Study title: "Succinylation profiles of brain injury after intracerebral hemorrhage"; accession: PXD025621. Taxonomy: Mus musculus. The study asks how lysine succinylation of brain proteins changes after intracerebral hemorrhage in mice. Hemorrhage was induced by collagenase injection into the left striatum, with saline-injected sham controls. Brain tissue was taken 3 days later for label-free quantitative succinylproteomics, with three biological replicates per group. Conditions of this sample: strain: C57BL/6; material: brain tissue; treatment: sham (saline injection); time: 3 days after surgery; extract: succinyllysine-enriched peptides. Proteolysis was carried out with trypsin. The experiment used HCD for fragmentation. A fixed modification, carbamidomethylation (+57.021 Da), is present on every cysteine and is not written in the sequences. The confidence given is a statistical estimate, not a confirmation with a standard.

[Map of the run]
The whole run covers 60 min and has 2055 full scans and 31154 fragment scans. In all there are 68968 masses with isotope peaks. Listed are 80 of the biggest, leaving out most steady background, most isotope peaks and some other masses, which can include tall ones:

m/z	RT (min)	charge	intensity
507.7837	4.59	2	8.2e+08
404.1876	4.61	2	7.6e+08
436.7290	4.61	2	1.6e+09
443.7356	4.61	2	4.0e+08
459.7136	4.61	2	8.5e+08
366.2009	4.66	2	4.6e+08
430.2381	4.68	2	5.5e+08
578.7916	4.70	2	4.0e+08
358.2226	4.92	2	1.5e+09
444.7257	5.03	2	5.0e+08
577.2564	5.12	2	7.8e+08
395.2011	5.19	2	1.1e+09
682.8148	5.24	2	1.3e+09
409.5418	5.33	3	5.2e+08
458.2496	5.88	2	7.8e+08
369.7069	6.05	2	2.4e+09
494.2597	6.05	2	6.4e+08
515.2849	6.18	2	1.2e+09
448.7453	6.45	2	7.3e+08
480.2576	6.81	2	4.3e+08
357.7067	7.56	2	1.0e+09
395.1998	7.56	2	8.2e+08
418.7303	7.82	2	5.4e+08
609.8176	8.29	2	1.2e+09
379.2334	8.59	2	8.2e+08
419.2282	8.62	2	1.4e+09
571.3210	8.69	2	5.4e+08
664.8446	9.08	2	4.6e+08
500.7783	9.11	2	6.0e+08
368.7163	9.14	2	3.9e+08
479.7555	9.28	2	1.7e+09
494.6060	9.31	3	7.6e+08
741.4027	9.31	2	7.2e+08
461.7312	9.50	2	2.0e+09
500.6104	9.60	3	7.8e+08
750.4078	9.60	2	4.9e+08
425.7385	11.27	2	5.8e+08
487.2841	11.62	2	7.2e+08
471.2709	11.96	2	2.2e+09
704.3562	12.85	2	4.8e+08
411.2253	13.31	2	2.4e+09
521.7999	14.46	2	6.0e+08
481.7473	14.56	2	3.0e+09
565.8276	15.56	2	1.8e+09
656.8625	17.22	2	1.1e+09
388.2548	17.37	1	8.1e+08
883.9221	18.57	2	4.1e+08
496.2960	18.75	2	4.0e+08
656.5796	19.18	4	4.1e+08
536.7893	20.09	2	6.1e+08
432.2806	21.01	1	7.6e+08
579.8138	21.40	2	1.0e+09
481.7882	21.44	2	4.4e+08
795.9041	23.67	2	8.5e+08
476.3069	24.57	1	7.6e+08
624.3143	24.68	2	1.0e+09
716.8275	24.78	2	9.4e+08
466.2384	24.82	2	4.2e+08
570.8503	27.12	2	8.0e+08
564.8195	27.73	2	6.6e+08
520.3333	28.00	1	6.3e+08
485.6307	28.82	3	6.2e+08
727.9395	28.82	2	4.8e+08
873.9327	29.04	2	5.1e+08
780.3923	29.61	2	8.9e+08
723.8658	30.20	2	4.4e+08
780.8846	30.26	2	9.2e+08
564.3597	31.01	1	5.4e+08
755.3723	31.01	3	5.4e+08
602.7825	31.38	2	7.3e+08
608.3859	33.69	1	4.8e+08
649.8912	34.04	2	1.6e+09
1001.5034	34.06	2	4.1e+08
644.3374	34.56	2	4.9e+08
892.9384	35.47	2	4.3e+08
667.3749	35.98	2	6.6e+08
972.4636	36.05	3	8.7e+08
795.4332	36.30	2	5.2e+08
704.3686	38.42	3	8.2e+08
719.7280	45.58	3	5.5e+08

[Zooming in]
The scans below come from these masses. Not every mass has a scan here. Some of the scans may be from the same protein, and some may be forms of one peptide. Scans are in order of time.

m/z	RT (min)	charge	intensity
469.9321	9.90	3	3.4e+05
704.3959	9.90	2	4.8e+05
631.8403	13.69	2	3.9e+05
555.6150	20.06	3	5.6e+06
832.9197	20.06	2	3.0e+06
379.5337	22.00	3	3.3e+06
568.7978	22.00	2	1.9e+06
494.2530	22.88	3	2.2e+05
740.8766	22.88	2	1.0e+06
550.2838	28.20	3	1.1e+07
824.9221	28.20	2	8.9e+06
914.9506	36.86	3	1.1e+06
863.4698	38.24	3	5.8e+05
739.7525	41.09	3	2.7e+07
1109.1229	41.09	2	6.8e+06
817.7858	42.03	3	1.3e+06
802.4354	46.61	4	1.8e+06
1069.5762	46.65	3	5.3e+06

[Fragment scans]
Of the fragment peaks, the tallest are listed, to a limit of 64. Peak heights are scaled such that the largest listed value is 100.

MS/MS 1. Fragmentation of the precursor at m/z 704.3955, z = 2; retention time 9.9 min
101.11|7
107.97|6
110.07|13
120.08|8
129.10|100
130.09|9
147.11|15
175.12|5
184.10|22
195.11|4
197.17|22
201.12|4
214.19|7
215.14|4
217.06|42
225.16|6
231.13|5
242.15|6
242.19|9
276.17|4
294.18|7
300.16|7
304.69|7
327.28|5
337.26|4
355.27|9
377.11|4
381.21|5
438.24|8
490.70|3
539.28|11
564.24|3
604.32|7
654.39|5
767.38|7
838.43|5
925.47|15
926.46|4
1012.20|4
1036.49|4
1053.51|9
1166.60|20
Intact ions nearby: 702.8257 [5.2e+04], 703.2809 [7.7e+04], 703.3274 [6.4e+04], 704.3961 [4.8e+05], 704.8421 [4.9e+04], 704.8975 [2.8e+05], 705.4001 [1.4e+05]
Match: KIIQSAK[+100.0160]TGSFK, very high
Assignments: y(1)-H2O (129.10), y(10) (1166.60), y(1) (147.11), y(8) (925.47), y(5) (539.28), b(2) (242.19), y(1)-NH3 (130.09), b(3) (355.27), y(9) (1053.51), imm. F (120.08), y(4) (438.24), y(6) (767.38), y(2) (294.18), a(2) (214.19), a(1) (101.11), b(2)-NH3 (225.16), y(7) (838.43), a(3) (327.28), y(3) (381.21), y(9)-NH3 (1036.49), b(3)-H2O (337.26)

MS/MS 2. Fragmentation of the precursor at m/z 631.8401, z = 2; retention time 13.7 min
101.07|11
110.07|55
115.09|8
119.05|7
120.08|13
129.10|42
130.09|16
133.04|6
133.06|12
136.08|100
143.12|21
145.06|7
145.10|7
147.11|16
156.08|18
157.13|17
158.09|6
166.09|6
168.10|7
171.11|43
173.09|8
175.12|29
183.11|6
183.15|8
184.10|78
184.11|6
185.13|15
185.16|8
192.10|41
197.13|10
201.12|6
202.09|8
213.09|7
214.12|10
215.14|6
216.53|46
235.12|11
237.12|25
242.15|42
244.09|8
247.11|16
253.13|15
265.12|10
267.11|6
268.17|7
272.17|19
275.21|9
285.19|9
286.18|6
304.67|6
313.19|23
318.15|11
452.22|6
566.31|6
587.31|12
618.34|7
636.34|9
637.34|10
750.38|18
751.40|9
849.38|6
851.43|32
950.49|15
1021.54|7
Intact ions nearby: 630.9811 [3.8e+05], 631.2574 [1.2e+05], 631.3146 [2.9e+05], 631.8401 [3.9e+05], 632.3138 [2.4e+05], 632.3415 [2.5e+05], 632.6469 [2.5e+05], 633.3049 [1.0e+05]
Match: VAAAVTYSK[+100.0160]PR, high
Assignments: imm. Y (136.08), b(2) (171.11), b(3) (242.15), y(6) (851.43), y(1) (175.12), b(4) (313.19), a(2) (143.12), y(2) (272.17), y(5) (750.38), y(7) (950.49), y(4) (587.31), int(AAA) (214.12), a(4) (285.19), y(8) (1021.54), y(1)-NH3 (158.09)

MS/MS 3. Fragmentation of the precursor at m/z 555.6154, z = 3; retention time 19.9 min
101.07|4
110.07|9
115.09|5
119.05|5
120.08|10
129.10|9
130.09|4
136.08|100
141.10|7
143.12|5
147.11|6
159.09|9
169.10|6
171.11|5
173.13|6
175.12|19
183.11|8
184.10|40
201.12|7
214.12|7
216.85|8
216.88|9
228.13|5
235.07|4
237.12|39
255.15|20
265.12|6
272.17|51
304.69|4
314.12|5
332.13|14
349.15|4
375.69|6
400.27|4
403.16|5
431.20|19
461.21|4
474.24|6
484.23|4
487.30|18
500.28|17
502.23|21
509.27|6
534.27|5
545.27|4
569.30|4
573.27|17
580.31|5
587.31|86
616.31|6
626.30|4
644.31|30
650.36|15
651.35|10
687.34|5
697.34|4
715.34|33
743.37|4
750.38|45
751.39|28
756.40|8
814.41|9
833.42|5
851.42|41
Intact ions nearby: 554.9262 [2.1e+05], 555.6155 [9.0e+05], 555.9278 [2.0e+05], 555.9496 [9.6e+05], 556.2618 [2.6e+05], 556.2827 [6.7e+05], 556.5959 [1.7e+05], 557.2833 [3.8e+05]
Relative to scan 2, the neutral mass is about 402.16 Da heavier. Recurring here: that scan's y(1), y(2), y(4), y(5) and y(6). Moved by the same mass: scan 2's b(2) to 573.27 (b(6) here), b(3) to 644.31 (b(7) here), b(4) to 715.34 (b(8) here).
Match: APSM[+15.9949]VAAAVTYSK[+100.0160]PR, very high
Assignments: imm. Y (136.08), y(4) (587.31), y(2) (272.17), y(5) (750.38), y(6) (851.42), int(TY-CO) (237.12), b(8) (715.34), b(7) (644.31), b(5) (502.23), y(2)-NH3 (255.15), int(PSM[+15.9949]V) (431.20), y(1) (175.12), y(3) (500.28), b(6) (573.27), int(PSM[+15.9949]) (332.13), b(9) (814.41), int(VT-H2O) (183.11), int(VT) (201.12), a(2) (141.10), int(AAA) (214.12), int(VT-CO) (173.13), int(TY) (265.12), a(5) (474.24), b(2) (169.10), y(5)++ (375.69), b(6)-CH4SO (509.27), b(4) (403.16), a(8) (687.34), int(VA) (171.11), int(VA-CO) (143.12), a(3) (228.13), b(7)-CH4SO (580.31), int(PSM[+15.9949]-H2O) (314.12), y(6)-H2O (833.42), int(SM[+15.9949]) (235.07), b(7)-H2O (626.30), b(13)++ (697.34), b(5)-H2O (484.23), y(4)-H2O (569.30)

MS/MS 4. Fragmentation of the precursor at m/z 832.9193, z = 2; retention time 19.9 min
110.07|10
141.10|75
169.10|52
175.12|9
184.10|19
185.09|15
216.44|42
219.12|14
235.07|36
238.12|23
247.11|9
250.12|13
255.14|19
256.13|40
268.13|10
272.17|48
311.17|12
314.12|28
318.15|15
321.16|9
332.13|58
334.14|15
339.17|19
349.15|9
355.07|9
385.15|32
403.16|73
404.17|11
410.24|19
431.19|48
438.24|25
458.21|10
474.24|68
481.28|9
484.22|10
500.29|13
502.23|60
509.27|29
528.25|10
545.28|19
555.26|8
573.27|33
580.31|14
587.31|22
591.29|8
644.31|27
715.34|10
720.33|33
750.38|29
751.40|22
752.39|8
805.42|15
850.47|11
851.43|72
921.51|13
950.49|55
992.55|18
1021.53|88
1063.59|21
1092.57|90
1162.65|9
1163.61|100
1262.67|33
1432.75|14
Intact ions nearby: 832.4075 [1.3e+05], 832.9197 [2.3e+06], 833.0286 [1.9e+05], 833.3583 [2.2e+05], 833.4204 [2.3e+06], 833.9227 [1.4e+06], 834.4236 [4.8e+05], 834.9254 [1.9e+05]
The same neutral mass as scan 3, in a different charge state and at about the same time. Recurring here: scan 3's b(7), b(8), y(1), y(2), y(3), y(4), y(5) and y(6).
Match: APSM[+15.9949]VAAAVTYSK[+100.0160]PR, very high
Assignments: y(10) (1163.61), y(9) (1092.57), y(8) (1021.53), a(2) (141.10), b(4) (403.16), y(6) (851.43), a(5) (474.24), b(5) (502.23), int(PSM[+15.9949]) (332.13), y(7) (950.49), b(2) (169.10), int(PSM[+15.9949]V) (431.19), y(2) (272.17), b(3) (256.13), int(SM[+15.9949]) (235.07), y(11) (1262.67), b(6) (573.27), b(4)-H2O (385.15), b(6)-CH4SO (509.27), y(5) (750.38), int(PSM[+15.9949]-H2O) (314.12), b(7) (644.31), b(5)-CH4SO (438.24), b(3)-H2O (238.12), y(4) (587.31), b(4)-CH4SO (339.17), y(2)-NH3 (255.14), a(6) (545.28), int(M[+15.9949]VA) (318.15), int(PS) (185.09), int(SM[+15.9949]V) (334.14), int(M[+15.9949]V-CO) (219.12), y(13)-CH4SO (1432.75), b(7)-CH4SO (580.31), y(3) (500.29), b(8) (715.34), b(5)-H2O (484.22), y(1) (175.12), int(M[+15.9949]V) (247.11), b(6)-H2O (555.26)

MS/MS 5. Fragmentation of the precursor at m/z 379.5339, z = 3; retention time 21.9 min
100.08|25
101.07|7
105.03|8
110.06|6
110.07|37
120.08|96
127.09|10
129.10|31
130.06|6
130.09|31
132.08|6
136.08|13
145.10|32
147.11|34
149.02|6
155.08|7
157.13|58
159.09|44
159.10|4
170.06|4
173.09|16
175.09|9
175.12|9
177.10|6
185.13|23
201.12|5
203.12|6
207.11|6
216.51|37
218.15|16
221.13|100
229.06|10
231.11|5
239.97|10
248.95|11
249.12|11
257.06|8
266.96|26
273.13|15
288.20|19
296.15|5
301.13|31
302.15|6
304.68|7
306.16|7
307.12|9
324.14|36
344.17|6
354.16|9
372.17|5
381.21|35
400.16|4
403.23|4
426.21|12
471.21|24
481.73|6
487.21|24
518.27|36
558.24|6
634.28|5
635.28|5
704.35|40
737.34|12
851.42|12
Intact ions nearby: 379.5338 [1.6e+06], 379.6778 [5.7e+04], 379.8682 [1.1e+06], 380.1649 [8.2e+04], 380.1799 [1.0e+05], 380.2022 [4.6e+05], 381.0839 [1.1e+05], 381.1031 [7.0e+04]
Match: LATFWHYAK, very high
Assignments: int(TF-CO) (221.13), imm. F (120.08), a(2) (157.13), imm. W (159.09), y(5) (704.35), imm. H (110.07), int(WH) (324.14), y(4) (518.27), y(3) (381.21), y(1) (147.11), int(AT-CO) (145.10), int(HY) (301.13), y(1)-H2O (129.10), y(1)-NH3 (130.09), int(WHY) (487.21), int(FWH) (471.21), b(2) (185.13), y(2) (218.15), int(AT) (173.09), int(HY-CO) (273.13), imm. Y (136.08), y(6)++ (426.21), y(6) (851.42), int(TF) (249.12), int(AT-H2O) (155.08), y(5)-NH3++ (344.17), int(WHYA) (558.24), int(TF-H2O) (231.11), y(2)-NH3 (201.12), int(WH-CO) (296.15), int(HYA) (372.17), int(FWHY) (634.28)

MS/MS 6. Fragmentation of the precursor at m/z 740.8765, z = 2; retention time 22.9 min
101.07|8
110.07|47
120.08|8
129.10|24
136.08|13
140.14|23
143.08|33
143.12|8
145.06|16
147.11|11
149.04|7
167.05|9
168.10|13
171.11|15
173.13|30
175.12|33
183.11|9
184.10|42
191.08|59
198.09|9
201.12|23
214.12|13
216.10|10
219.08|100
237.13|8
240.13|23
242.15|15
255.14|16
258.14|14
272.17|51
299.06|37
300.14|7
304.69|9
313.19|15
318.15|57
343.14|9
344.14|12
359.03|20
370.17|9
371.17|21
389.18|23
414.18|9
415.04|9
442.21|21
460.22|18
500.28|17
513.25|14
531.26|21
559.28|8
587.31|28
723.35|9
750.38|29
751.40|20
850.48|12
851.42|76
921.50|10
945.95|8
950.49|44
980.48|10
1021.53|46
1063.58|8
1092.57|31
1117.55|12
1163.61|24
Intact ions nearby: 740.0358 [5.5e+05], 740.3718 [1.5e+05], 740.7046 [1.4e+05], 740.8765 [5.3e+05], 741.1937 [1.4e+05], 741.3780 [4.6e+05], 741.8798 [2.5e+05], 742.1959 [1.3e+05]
Relative to scan 2, the neutral mass is about 218.07 Da heavier. Shared peaks include that scan's y(1), y(2), y(4), y(5), y(6), y(7) and y(8). Moved by the same mass: scan 2's b(2) to 389.18 (b(4) here), b(3) to 460.22 (b(5) here), b(4) to 531.26 (b(6) here).
Match: SMVAAAVTYSK[+100.0160]PR, high
Assignments: b(2) (219.08), y(6) (851.42), a(2) (191.08), b(3) (318.15), y(2) (272.17), y(8) (1021.53), y(7) (950.49), int(AA) (143.08), y(1) (175.12), y(9) (1092.57), int(VT-CO) (173.13), y(5) (750.38), y(4) (587.31), y(10) (1163.61), int(VT) (201.12), b(4) (389.18), b(5)-H2O (442.21), b(4)-H2O (371.17), b(6) (531.26), b(5) (460.22), y(3) (500.28), y(2)-NH3 (255.14), int(VAAA) (313.19), int(VAA) (242.15), int(VA) (171.11), b(6)-H2O (513.25), int(AAA) (214.12), imm. Y (136.08), int(VT-H2O) (183.11), int(VA-CO) (143.12), b(3)-H2O (300.14)

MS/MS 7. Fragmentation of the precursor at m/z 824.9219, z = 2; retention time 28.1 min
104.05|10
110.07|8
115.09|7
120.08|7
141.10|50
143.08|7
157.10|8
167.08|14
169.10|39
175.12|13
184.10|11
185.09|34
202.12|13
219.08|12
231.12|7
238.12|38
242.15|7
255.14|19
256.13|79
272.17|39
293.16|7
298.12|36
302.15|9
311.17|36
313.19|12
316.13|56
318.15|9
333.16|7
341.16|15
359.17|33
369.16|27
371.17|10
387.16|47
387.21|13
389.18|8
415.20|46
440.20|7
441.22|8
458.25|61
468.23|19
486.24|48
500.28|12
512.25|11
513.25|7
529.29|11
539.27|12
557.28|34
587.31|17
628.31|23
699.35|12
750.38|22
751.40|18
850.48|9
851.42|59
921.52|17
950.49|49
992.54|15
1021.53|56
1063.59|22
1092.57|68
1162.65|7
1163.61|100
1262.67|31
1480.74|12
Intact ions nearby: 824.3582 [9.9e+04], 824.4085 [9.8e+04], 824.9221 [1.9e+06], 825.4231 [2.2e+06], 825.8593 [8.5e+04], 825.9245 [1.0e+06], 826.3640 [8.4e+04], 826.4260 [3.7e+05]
Compared with scan 4, the neutral mass is about 15.99 Da lighter. Shared peaks include scan 4's y(4), y(5), y(6), y(7), y(8), y(9), y(10) and y(11). Moved by the same mass: that scan's b(5) to 486.24, b(6) to 557.28, b(7) to 628.31, b(8) to 699.35.
Match: APSMVAAAVTYSK[+100.0160]PR, very high
Assignments: y(10) (1163.61), b(3) (256.13), y(9) (1092.57), a(5) (458.25), y(6) (851.42), y(8) (1021.53), int(PSM) (316.13), a(2) (141.10), y(7) (950.49), b(5) (486.24), int(PSMV) (415.20), y(2) (272.17), b(2) (169.10), b(3)-H2O (238.12), int(PSM-H2O) (298.12), b(6) (557.28), int(PS) (185.09), y(11) (1262.67), b(4)-H2O (369.16), b(7) (628.31), y(5) (750.38), y(2)-NH3 (255.14), b(5)-H2O (468.23), y(4) (587.31), int(PS-H2O) (167.08), y(1) (175.12), int(SM) (219.08), y(13) (1480.74), int(VAAA) (313.19), b(8) (699.35), y(3) (500.28), b(6)-H2O (539.27), imm. M (104.05), int(MVA) (302.15), int(PS-CO) (157.10), int(SMVA) (389.18), int(AA) (143.08), int(VAA) (242.15), int(MV) (231.12), int(AA-CO) (115.09)

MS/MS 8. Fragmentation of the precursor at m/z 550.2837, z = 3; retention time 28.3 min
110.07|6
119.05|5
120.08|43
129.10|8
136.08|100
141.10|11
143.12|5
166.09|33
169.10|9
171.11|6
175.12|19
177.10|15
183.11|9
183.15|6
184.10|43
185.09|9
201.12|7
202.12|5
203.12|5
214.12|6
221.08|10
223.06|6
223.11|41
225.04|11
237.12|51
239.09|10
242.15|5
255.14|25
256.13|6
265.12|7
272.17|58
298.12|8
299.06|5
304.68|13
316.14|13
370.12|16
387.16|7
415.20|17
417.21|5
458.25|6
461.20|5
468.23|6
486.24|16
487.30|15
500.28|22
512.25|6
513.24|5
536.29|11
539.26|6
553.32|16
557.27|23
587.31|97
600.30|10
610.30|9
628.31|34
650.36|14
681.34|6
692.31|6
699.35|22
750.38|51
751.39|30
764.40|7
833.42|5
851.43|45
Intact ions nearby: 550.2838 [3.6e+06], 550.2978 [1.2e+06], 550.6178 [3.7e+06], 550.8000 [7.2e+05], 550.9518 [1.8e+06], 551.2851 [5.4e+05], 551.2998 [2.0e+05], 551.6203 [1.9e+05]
Same neutral mass as scan 7, in a different charge state and at about the same time. Recurring here: that scan's b(7), b(8), y(1), y(2), y(3), y(4), y(5) and y(6).
Match: APSMVAAAVTYSK[+100.0160]PR, very high
Assignments: imm. Y (136.08), y(4) (587.31), y(2) (272.17), y(5) (750.38), int(TY-CO) (237.12), y(6) (851.43), b(7) (628.31), y(2)-NH3 (255.14), b(6) (557.27), y(3) (500.28), b(8) (699.35), y(1) (175.12), int(PSMV) (415.20), b(5) (486.24), a(2) (141.10), int(PS) (185.09), int(VT-H2O) (183.11), b(7)-H2O (610.30), b(2) (169.10), int(TY) (265.12), int(VT) (201.12), b(4) (387.16), b(8)-H2O (681.34), int(VA) (171.11), b(3) (256.13), int(AAA) (214.12), b(6)-H2O (539.26), b(5)-H2O (468.23), int(VA-CO) (143.12), int(VAA) (242.15), y(6)-H2O++ (417.21)

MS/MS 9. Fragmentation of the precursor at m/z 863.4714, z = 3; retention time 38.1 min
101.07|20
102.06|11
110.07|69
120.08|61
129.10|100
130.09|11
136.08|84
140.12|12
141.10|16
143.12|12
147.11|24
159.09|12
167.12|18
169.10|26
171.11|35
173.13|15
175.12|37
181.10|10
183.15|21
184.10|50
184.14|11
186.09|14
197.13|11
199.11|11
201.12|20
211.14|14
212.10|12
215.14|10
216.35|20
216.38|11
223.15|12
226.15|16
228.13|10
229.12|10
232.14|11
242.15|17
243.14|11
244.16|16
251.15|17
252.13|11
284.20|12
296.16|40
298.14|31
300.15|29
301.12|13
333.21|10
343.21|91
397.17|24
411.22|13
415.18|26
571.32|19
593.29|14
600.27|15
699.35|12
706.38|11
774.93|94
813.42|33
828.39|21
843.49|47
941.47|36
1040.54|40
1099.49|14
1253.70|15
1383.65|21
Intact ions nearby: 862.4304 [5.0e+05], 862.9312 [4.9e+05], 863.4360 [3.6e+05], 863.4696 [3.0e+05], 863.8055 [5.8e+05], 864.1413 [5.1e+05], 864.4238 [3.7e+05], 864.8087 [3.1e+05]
Match: HYAK[+100.0160]VELVPPTPAEIPTAIQSVK, low
Assignments: y(1)-H2O (129.10), y(15)++ (774.93), imm. Y (136.08), imm. H (110.07), y(8) (843.49), b(8) (1040.54), int(PPT) (296.16), b(7) (941.47), int(PAE) (298.14), y(1) (147.11), b(6) (828.39), imm. Q (101.07), y(12) (1253.70), b(4) (600.27), int(PPTPAE) (593.29), b(2) (301.12), int(PAEI) (411.22), b(5) (699.35), imm. E (102.06), y(1)-NH3 (130.09), y(3) (333.21)

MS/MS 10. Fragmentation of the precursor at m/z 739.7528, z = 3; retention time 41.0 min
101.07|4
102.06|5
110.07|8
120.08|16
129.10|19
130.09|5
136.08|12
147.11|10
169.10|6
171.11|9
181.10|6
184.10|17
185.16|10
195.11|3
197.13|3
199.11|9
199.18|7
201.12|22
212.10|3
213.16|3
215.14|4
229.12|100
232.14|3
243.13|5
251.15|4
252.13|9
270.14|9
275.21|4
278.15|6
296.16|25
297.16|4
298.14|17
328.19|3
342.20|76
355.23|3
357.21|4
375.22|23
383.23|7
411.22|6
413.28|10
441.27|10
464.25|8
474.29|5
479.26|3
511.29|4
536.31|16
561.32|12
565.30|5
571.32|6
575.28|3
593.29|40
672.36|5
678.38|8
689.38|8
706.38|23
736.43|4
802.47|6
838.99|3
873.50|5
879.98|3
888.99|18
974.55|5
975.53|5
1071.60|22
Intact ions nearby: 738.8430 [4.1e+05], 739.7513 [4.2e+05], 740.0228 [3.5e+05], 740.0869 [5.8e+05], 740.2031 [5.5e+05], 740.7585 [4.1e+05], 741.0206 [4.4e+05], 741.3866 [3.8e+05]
Match: VELVPPTPAEIPTAIQSVK[+100.0160]K, very high
Assignments: b(2) (229.12), b(3) (342.20), int(PPTPAE) (593.29), int(PPT) (296.16), y(2) (375.22), y(9) (1071.60), a(2) (201.12), y(1)-H2O (129.10), y(16)++ (888.99), int(PAE) (298.14), y(9)++ (536.31), y(4) (561.32), int(LV-CO) (185.16), a(4) (413.28), b(4) (441.27), y(1) (147.11), int(TPA-H2O) (252.13), int(PT) (199.11), int(TPA) (270.14), int(PT-CO) (171.11), y(5) (689.38), int(PPTPA) (464.25), int(IPTA) (383.23), int(PAEI) (411.22), int(PA) (169.10), y(6) (802.47), int(PPT-H2O) (278.15), int(PT-H2O) (181.10), y(3) (474.29), y(1)-NH3 (130.09), int(EL) (243.13), y(7) (873.50), y(8) (974.55), y(5)-NH3 (672.36), imm. E (102.06), imm. Q (101.07), int(PTAIQ) (511.29), y(2)-H2O (357.21), int(EL-CO) (215.14), b(7) (736.43), int(PP) (195.11), int(VK[+100.0160]) (328.19), int(VP) (197.13), y(16)-H2O++ (879.98), int(LV) (213.16)

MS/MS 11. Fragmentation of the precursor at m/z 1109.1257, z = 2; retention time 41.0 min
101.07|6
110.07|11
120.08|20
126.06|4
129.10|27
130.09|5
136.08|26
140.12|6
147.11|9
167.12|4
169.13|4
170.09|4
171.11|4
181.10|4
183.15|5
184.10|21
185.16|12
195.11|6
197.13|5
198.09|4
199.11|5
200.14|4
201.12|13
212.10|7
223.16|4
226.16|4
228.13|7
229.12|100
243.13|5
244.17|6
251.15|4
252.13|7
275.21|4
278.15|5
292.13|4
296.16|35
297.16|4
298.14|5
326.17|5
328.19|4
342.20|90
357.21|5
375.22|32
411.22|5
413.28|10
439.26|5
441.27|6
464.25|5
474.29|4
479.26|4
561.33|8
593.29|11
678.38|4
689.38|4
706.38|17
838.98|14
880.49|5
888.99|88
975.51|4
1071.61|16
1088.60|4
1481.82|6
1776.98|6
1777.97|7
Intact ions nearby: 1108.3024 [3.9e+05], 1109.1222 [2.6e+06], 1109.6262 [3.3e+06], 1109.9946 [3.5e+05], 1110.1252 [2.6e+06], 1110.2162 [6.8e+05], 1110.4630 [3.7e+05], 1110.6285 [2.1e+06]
Same neutral mass as scan 10, at another charge and at about the same time. Recurring here: that scan's b(4), y(1), y(2), y(3), y(4), y(5), y(9) and y(16)++.
Match: VELVPPTPAEIPTAIQSVK[+100.0160]K, very high
Assignments: b(2) (229.12), b(3) (342.20), y(16)++ (888.99), int(PPT) (296.16), y(2) (375.22), y(1)-H2O (129.10), y(9) (1071.61), a(2) (201.12), int(PPTPAE) (593.29), a(4) (413.28), y(1) (147.11), y(4) (561.33), y(16) iso1 (1777.97), imm. Q (101.07), b(4) (441.27), y(13) (1481.82), int(PP) (195.11), y(16) (1776.98), int(PAE) (298.14), int(PPT-H2O) (278.15), int(ELVP) (439.26), int(EL) (243.13), int(VP) (197.13), y(1)-NH3 (130.09), int(PT) (199.11), int(PPTPA) (464.25), y(16)-NH3++ (880.49), y(2)-H2O (357.21), y(5) (689.38), int(VP-CO) (169.13), y(3) (474.29), int(PP-CO) (167.12), int(PT-H2O) (181.10), int(VK[+100.0160]) (328.19), int(PT-CO) (171.11)

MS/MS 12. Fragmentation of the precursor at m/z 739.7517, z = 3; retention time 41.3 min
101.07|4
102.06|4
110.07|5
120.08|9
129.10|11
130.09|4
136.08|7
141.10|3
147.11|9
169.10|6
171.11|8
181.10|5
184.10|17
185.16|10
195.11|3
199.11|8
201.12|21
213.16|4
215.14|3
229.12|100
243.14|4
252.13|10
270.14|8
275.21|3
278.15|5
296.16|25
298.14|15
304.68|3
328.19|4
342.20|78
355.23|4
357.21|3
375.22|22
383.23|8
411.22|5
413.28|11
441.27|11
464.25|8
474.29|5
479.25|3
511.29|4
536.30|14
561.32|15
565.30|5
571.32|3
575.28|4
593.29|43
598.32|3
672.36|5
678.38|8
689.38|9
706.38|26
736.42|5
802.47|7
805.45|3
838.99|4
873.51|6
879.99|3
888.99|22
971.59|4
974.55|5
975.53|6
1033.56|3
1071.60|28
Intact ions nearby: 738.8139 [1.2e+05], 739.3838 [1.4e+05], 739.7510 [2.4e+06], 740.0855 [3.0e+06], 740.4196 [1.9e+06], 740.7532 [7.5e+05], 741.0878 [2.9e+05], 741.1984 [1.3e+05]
The same precursor as scan 10 and at about the same time. Shared peaks include that scan's y(4), y(5), y(6), y(7), y(8), y(9), y(9)++ and y(16)++.
Match: VELVPPTPAEIPTAIQSVK[+100.0160]K, very high
Assignments: b(2) (229.12), b(3) (342.20), int(PPTPAE) (593.29), y(9) (1071.60), int(PPT) (296.16), y(16)++ (888.99), y(2) (375.22), a(2) (201.12), int(PAE) (298.14), y(4) (561.32), y(9)++ (536.30), y(1)-H2O (129.10), a(4) (413.28), b(4) (441.27), int(LV-CO) (185.16), int(TPA-H2O) (252.13), y(5) (689.38), y(1) (147.11), int(PT) (199.11), int(PPTPA) (464.25), int(TPA) (270.14), int(PT-CO) (171.11), int(IPTA) (383.23), y(6) (802.47), y(7) (873.51), int(PA) (169.10), y(5)-NH3 (672.36), y(3) (474.29), y(8) (974.55), int(PPT-H2O) (278.15), int(PAEI) (411.22), int(PT-H2O) (181.10), b(7) (736.42), imm. E (102.06), y(1)-NH3 (130.09), int(EL) (243.14), int(PTAIQ) (511.29), imm. Q (101.07), int(LV) (213.16), int(VK[+100.0160]) (328.19), y(2)-H2O (357.21), b(10) (1033.56), int(PA-CO) (141.10), y(16)-H2O++ (879.99), int(EL-CO) (215.14), int(PTAIQS) (598.32), int(PP) (195.11)

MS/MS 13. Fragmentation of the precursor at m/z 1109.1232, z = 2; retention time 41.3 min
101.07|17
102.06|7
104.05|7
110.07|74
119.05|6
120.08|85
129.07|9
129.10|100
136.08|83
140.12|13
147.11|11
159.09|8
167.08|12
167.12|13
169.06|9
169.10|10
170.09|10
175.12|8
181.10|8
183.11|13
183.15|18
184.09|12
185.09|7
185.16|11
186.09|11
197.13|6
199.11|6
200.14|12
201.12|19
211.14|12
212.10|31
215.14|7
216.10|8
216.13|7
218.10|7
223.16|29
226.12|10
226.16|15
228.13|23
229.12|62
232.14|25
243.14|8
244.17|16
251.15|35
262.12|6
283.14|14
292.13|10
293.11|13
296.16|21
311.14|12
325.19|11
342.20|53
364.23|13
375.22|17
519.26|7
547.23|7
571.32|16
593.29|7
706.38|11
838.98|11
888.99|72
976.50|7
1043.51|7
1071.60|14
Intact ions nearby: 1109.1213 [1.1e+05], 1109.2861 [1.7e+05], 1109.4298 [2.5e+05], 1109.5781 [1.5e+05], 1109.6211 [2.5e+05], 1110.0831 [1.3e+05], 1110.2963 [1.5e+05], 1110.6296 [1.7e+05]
The same neutral mass as scan 12, in a different charge state and at about the same time. A modification may sit on another residue here, which would move the fragments between the two sites. The peaks in common include scan 12's b(2), b(3), y(2), y(9) and y(16)++.
Match: VELVPPTPAEIPTAIQSVKK[+100.0160], moderate or VELVPPTPAEIPTAIQSVK[+100.0160]K, very low
Assignments, taking the likeliest candidate: y(16)++ (888.99), b(2) (229.12), b(3) (342.20), a(2) (201.12), y(2) (375.22), imm. Q (101.07), y(9) (1071.60), imm. E (102.06)

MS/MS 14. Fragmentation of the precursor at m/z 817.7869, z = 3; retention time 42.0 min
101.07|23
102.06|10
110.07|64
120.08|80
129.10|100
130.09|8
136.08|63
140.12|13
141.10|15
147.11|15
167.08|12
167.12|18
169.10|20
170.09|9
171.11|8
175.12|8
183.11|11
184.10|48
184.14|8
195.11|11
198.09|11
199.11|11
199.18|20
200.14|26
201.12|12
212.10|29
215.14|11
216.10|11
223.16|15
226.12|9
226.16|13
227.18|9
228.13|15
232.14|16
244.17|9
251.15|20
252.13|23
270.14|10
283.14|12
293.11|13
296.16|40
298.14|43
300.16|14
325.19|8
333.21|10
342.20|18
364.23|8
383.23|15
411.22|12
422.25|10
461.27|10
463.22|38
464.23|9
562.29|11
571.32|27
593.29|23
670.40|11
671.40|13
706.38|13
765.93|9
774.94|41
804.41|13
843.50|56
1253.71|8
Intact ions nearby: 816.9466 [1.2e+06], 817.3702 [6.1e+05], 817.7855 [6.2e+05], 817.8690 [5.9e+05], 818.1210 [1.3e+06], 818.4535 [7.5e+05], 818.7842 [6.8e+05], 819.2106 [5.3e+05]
Match: YAK[+100.0160]VELVPPTPAEIPTAIQSVK, low
Assignments: y(1)-H2O (129.10), imm. Y (136.08), y(8) (843.50), int(PAE) (298.14), y(15)++ (774.94), int(PPT) (296.16), b(3) (463.22), int(TPA-H2O) (252.13), int(PPTPAE) (593.29), imm. Q (101.07), int(VEL) (342.20), y(1) (147.11), int(IPTA) (383.23), b(6) (804.41), int(PAEI) (411.22), b(4) (562.29), y(8)++ (422.25), y(4) (461.27), y(3) (333.21), imm. E (102.06), int(TPA) (270.14), y(15)-H2O++ (765.93), y(12) (1253.71), y(1)-NH3 (130.09)

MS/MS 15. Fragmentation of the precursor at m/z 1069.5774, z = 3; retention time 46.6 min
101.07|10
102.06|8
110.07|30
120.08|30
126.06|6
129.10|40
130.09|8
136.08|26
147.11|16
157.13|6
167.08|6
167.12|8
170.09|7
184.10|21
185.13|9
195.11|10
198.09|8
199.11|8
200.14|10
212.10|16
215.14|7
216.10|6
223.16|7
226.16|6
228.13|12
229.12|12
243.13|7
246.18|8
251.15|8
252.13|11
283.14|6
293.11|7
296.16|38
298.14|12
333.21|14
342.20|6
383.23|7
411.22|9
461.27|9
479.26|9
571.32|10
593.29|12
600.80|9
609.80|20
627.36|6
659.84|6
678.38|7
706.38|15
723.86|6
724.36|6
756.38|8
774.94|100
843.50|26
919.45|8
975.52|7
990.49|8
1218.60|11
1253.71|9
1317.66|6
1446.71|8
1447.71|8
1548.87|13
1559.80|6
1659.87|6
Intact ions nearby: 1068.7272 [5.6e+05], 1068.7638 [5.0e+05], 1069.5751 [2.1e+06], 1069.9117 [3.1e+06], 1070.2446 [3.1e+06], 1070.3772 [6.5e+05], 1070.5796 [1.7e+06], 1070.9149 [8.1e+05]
Match: LATFWHYAK[+100.0160]VELVPPTPAEIPTAIQSVK, very high
Assignments: y(15)++ (774.94), y(1)-H2O (129.10), int(PPT) (296.16), imm. H (110.07), imm. F (120.08), y(8) (843.50), imm. Y (136.08), b(9)++ (609.80), y(1) (147.11), y(3) (333.21), y(15) (1548.87), int(PAE) (298.14), int(VE) (229.12), int(PPTPAE) (593.29), b(9) (1218.60), int(PP) (195.11), imm. Q (101.07), b(2) (185.13), y(12) (1253.71), y(4) (461.27), int(PAEI) (411.22), b(9)-H2O++ (600.80), int(QS-H2O) (198.09), b(6) (756.38), b(2)-H2O (167.12), b(8) (990.49), b(11) iso1 (1447.71), y(2) (246.18), int(PT) (199.11), y(1)-NH3 (130.09), b(7) (919.45), b(11) (1446.71), imm. E (102.06), int(EL-CO) (215.14), int(IPTA) (383.23), int(EL) (243.13), a(2) (157.13), b(12) (1559.80), int(QS) (216.10), y(12)++ (627.36), b(10) (1317.66), int(VEL) (342.20), b(11)++ iso1 (724.36), b(11)++ (723.86)

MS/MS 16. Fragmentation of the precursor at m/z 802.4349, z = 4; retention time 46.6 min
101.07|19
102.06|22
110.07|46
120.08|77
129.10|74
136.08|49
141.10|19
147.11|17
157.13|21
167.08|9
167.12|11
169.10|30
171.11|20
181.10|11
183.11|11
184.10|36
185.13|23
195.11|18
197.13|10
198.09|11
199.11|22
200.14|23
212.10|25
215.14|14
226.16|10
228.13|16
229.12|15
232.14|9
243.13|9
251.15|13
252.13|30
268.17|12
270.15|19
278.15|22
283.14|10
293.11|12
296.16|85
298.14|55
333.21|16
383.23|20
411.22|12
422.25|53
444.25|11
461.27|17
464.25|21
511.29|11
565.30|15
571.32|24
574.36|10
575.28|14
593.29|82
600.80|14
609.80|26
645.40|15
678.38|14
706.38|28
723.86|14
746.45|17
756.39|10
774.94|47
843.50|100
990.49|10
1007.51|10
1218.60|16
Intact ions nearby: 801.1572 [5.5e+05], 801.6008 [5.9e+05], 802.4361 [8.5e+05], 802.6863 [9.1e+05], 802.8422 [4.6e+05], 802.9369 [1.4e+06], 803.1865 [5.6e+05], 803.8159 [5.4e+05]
The same neutral mass as scan 15, at another charge and at about the same time. Shared peaks include that scan's b(9), b(9)++, b(11)++, y(1), y(3), y(4), y(8) and y(15)++.
Match: LATFWHYAK[+100.0160]VELVPPTPAEIPTAIQSVK, high
Assignments: y(8) (843.50), int(PPT) (296.16), int(PPTPAE) (593.29), imm. F (120.08), y(1)-H2O (129.10), int(PAE) (298.14), y(8)++ (422.25), imm. Y (136.08), y(15)++ (774.94), imm. H (110.07), int(PA) (169.10), int(TPA-H2O) (252.13), b(9)++ (609.80), b(2) (185.13), int(PT) (199.11), int(PPT-H2O) (278.15), imm. E (102.06), a(2) (157.13), int(PPTPA) (464.25), int(PT-CO) (171.11), int(IPTA) (383.23), imm. Q (101.07), int(PA-CO) (141.10), int(TPA) (270.15), int(PP) (195.11), y(1) (147.11), y(4) (461.27), y(7) (746.45), b(9) (1218.60), y(3) (333.21), int(VE) (229.12), b(9)-H2O++ (600.80), b(11)++ (723.86), int(EL-CO) (215.14), int(PAEI) (411.22), b(3)-H2O (268.17), int(PT-H2O) (181.10), int(PTAIQ) (511.29), y(4)-NH3 (444.25), b(2)-H2O (167.12), b(6) (756.39), b(8) (990.49), int(VP) (197.13), int(EL) (243.13)

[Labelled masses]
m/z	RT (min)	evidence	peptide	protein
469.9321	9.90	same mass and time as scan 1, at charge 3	KIIQSAK[+100.0160]TGSFK	Atp5mg
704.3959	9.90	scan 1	KIIQSAK[+100.0160]TGSFK	Atp5mg
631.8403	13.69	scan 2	VAAAVTYSK[+100.0160]PR	Atp5mg
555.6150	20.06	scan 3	APSM[+15.9949]VAAAVTYSK[+100.0160]PR	Atp5mg
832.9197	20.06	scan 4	APSM[+15.9949]VAAAVTYSK[+100.0160]PR	Atp5mg
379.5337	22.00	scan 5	LATFWHYAK	Atp5mg
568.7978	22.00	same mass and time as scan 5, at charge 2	LATFWHYAK	Atp5mg
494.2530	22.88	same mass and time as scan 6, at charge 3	SMVAAAVTYSK[+100.0160]PR	Atp5mg
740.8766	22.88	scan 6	SMVAAAVTYSK[+100.0160]PR	Atp5mg
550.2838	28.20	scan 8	APSMVAAAVTYSK[+100.0160]PR	Atp5mg
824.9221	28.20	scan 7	APSMVAAAVTYSK[+100.0160]PR	Atp5mg
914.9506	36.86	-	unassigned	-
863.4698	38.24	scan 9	HYAK[+100.0160]VELVPPTPAEIPTAIQSVK (only a guess)	Atp5mg, if the peptide is right
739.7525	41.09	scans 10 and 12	VELVPPTPAEIPTAIQSVK[+100.0160]K	Atp5mg
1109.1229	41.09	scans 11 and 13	VELVPPTPAEIPTAIQSVK[+100.0160]K	Atp5mg
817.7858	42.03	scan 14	YAK[+100.0160]VELVPPTPAEIPTAIQSVK (only a guess)	Atp5mg, if the peptide is right
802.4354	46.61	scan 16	LATFWHYAK[+100.0160]VELVPPTPAEIPTAIQSVK	Atp5mg
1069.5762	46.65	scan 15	LATFWHYAK[+100.0160]VELVPPTPAEIPTAIQSVK	Atp5mg

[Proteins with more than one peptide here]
- Scans 1, 2, 3, 4, 5, 6, 7, 8, 10, 11, 12, 13, 15 and 16: 7 peptides of ATP synthase F(0) complex subunit g, mitochondrial (Atp5mg, Q9CPQ8). These scans cover residues 12-66 of its 103 residues. Scans 9 and 14 may belong here too.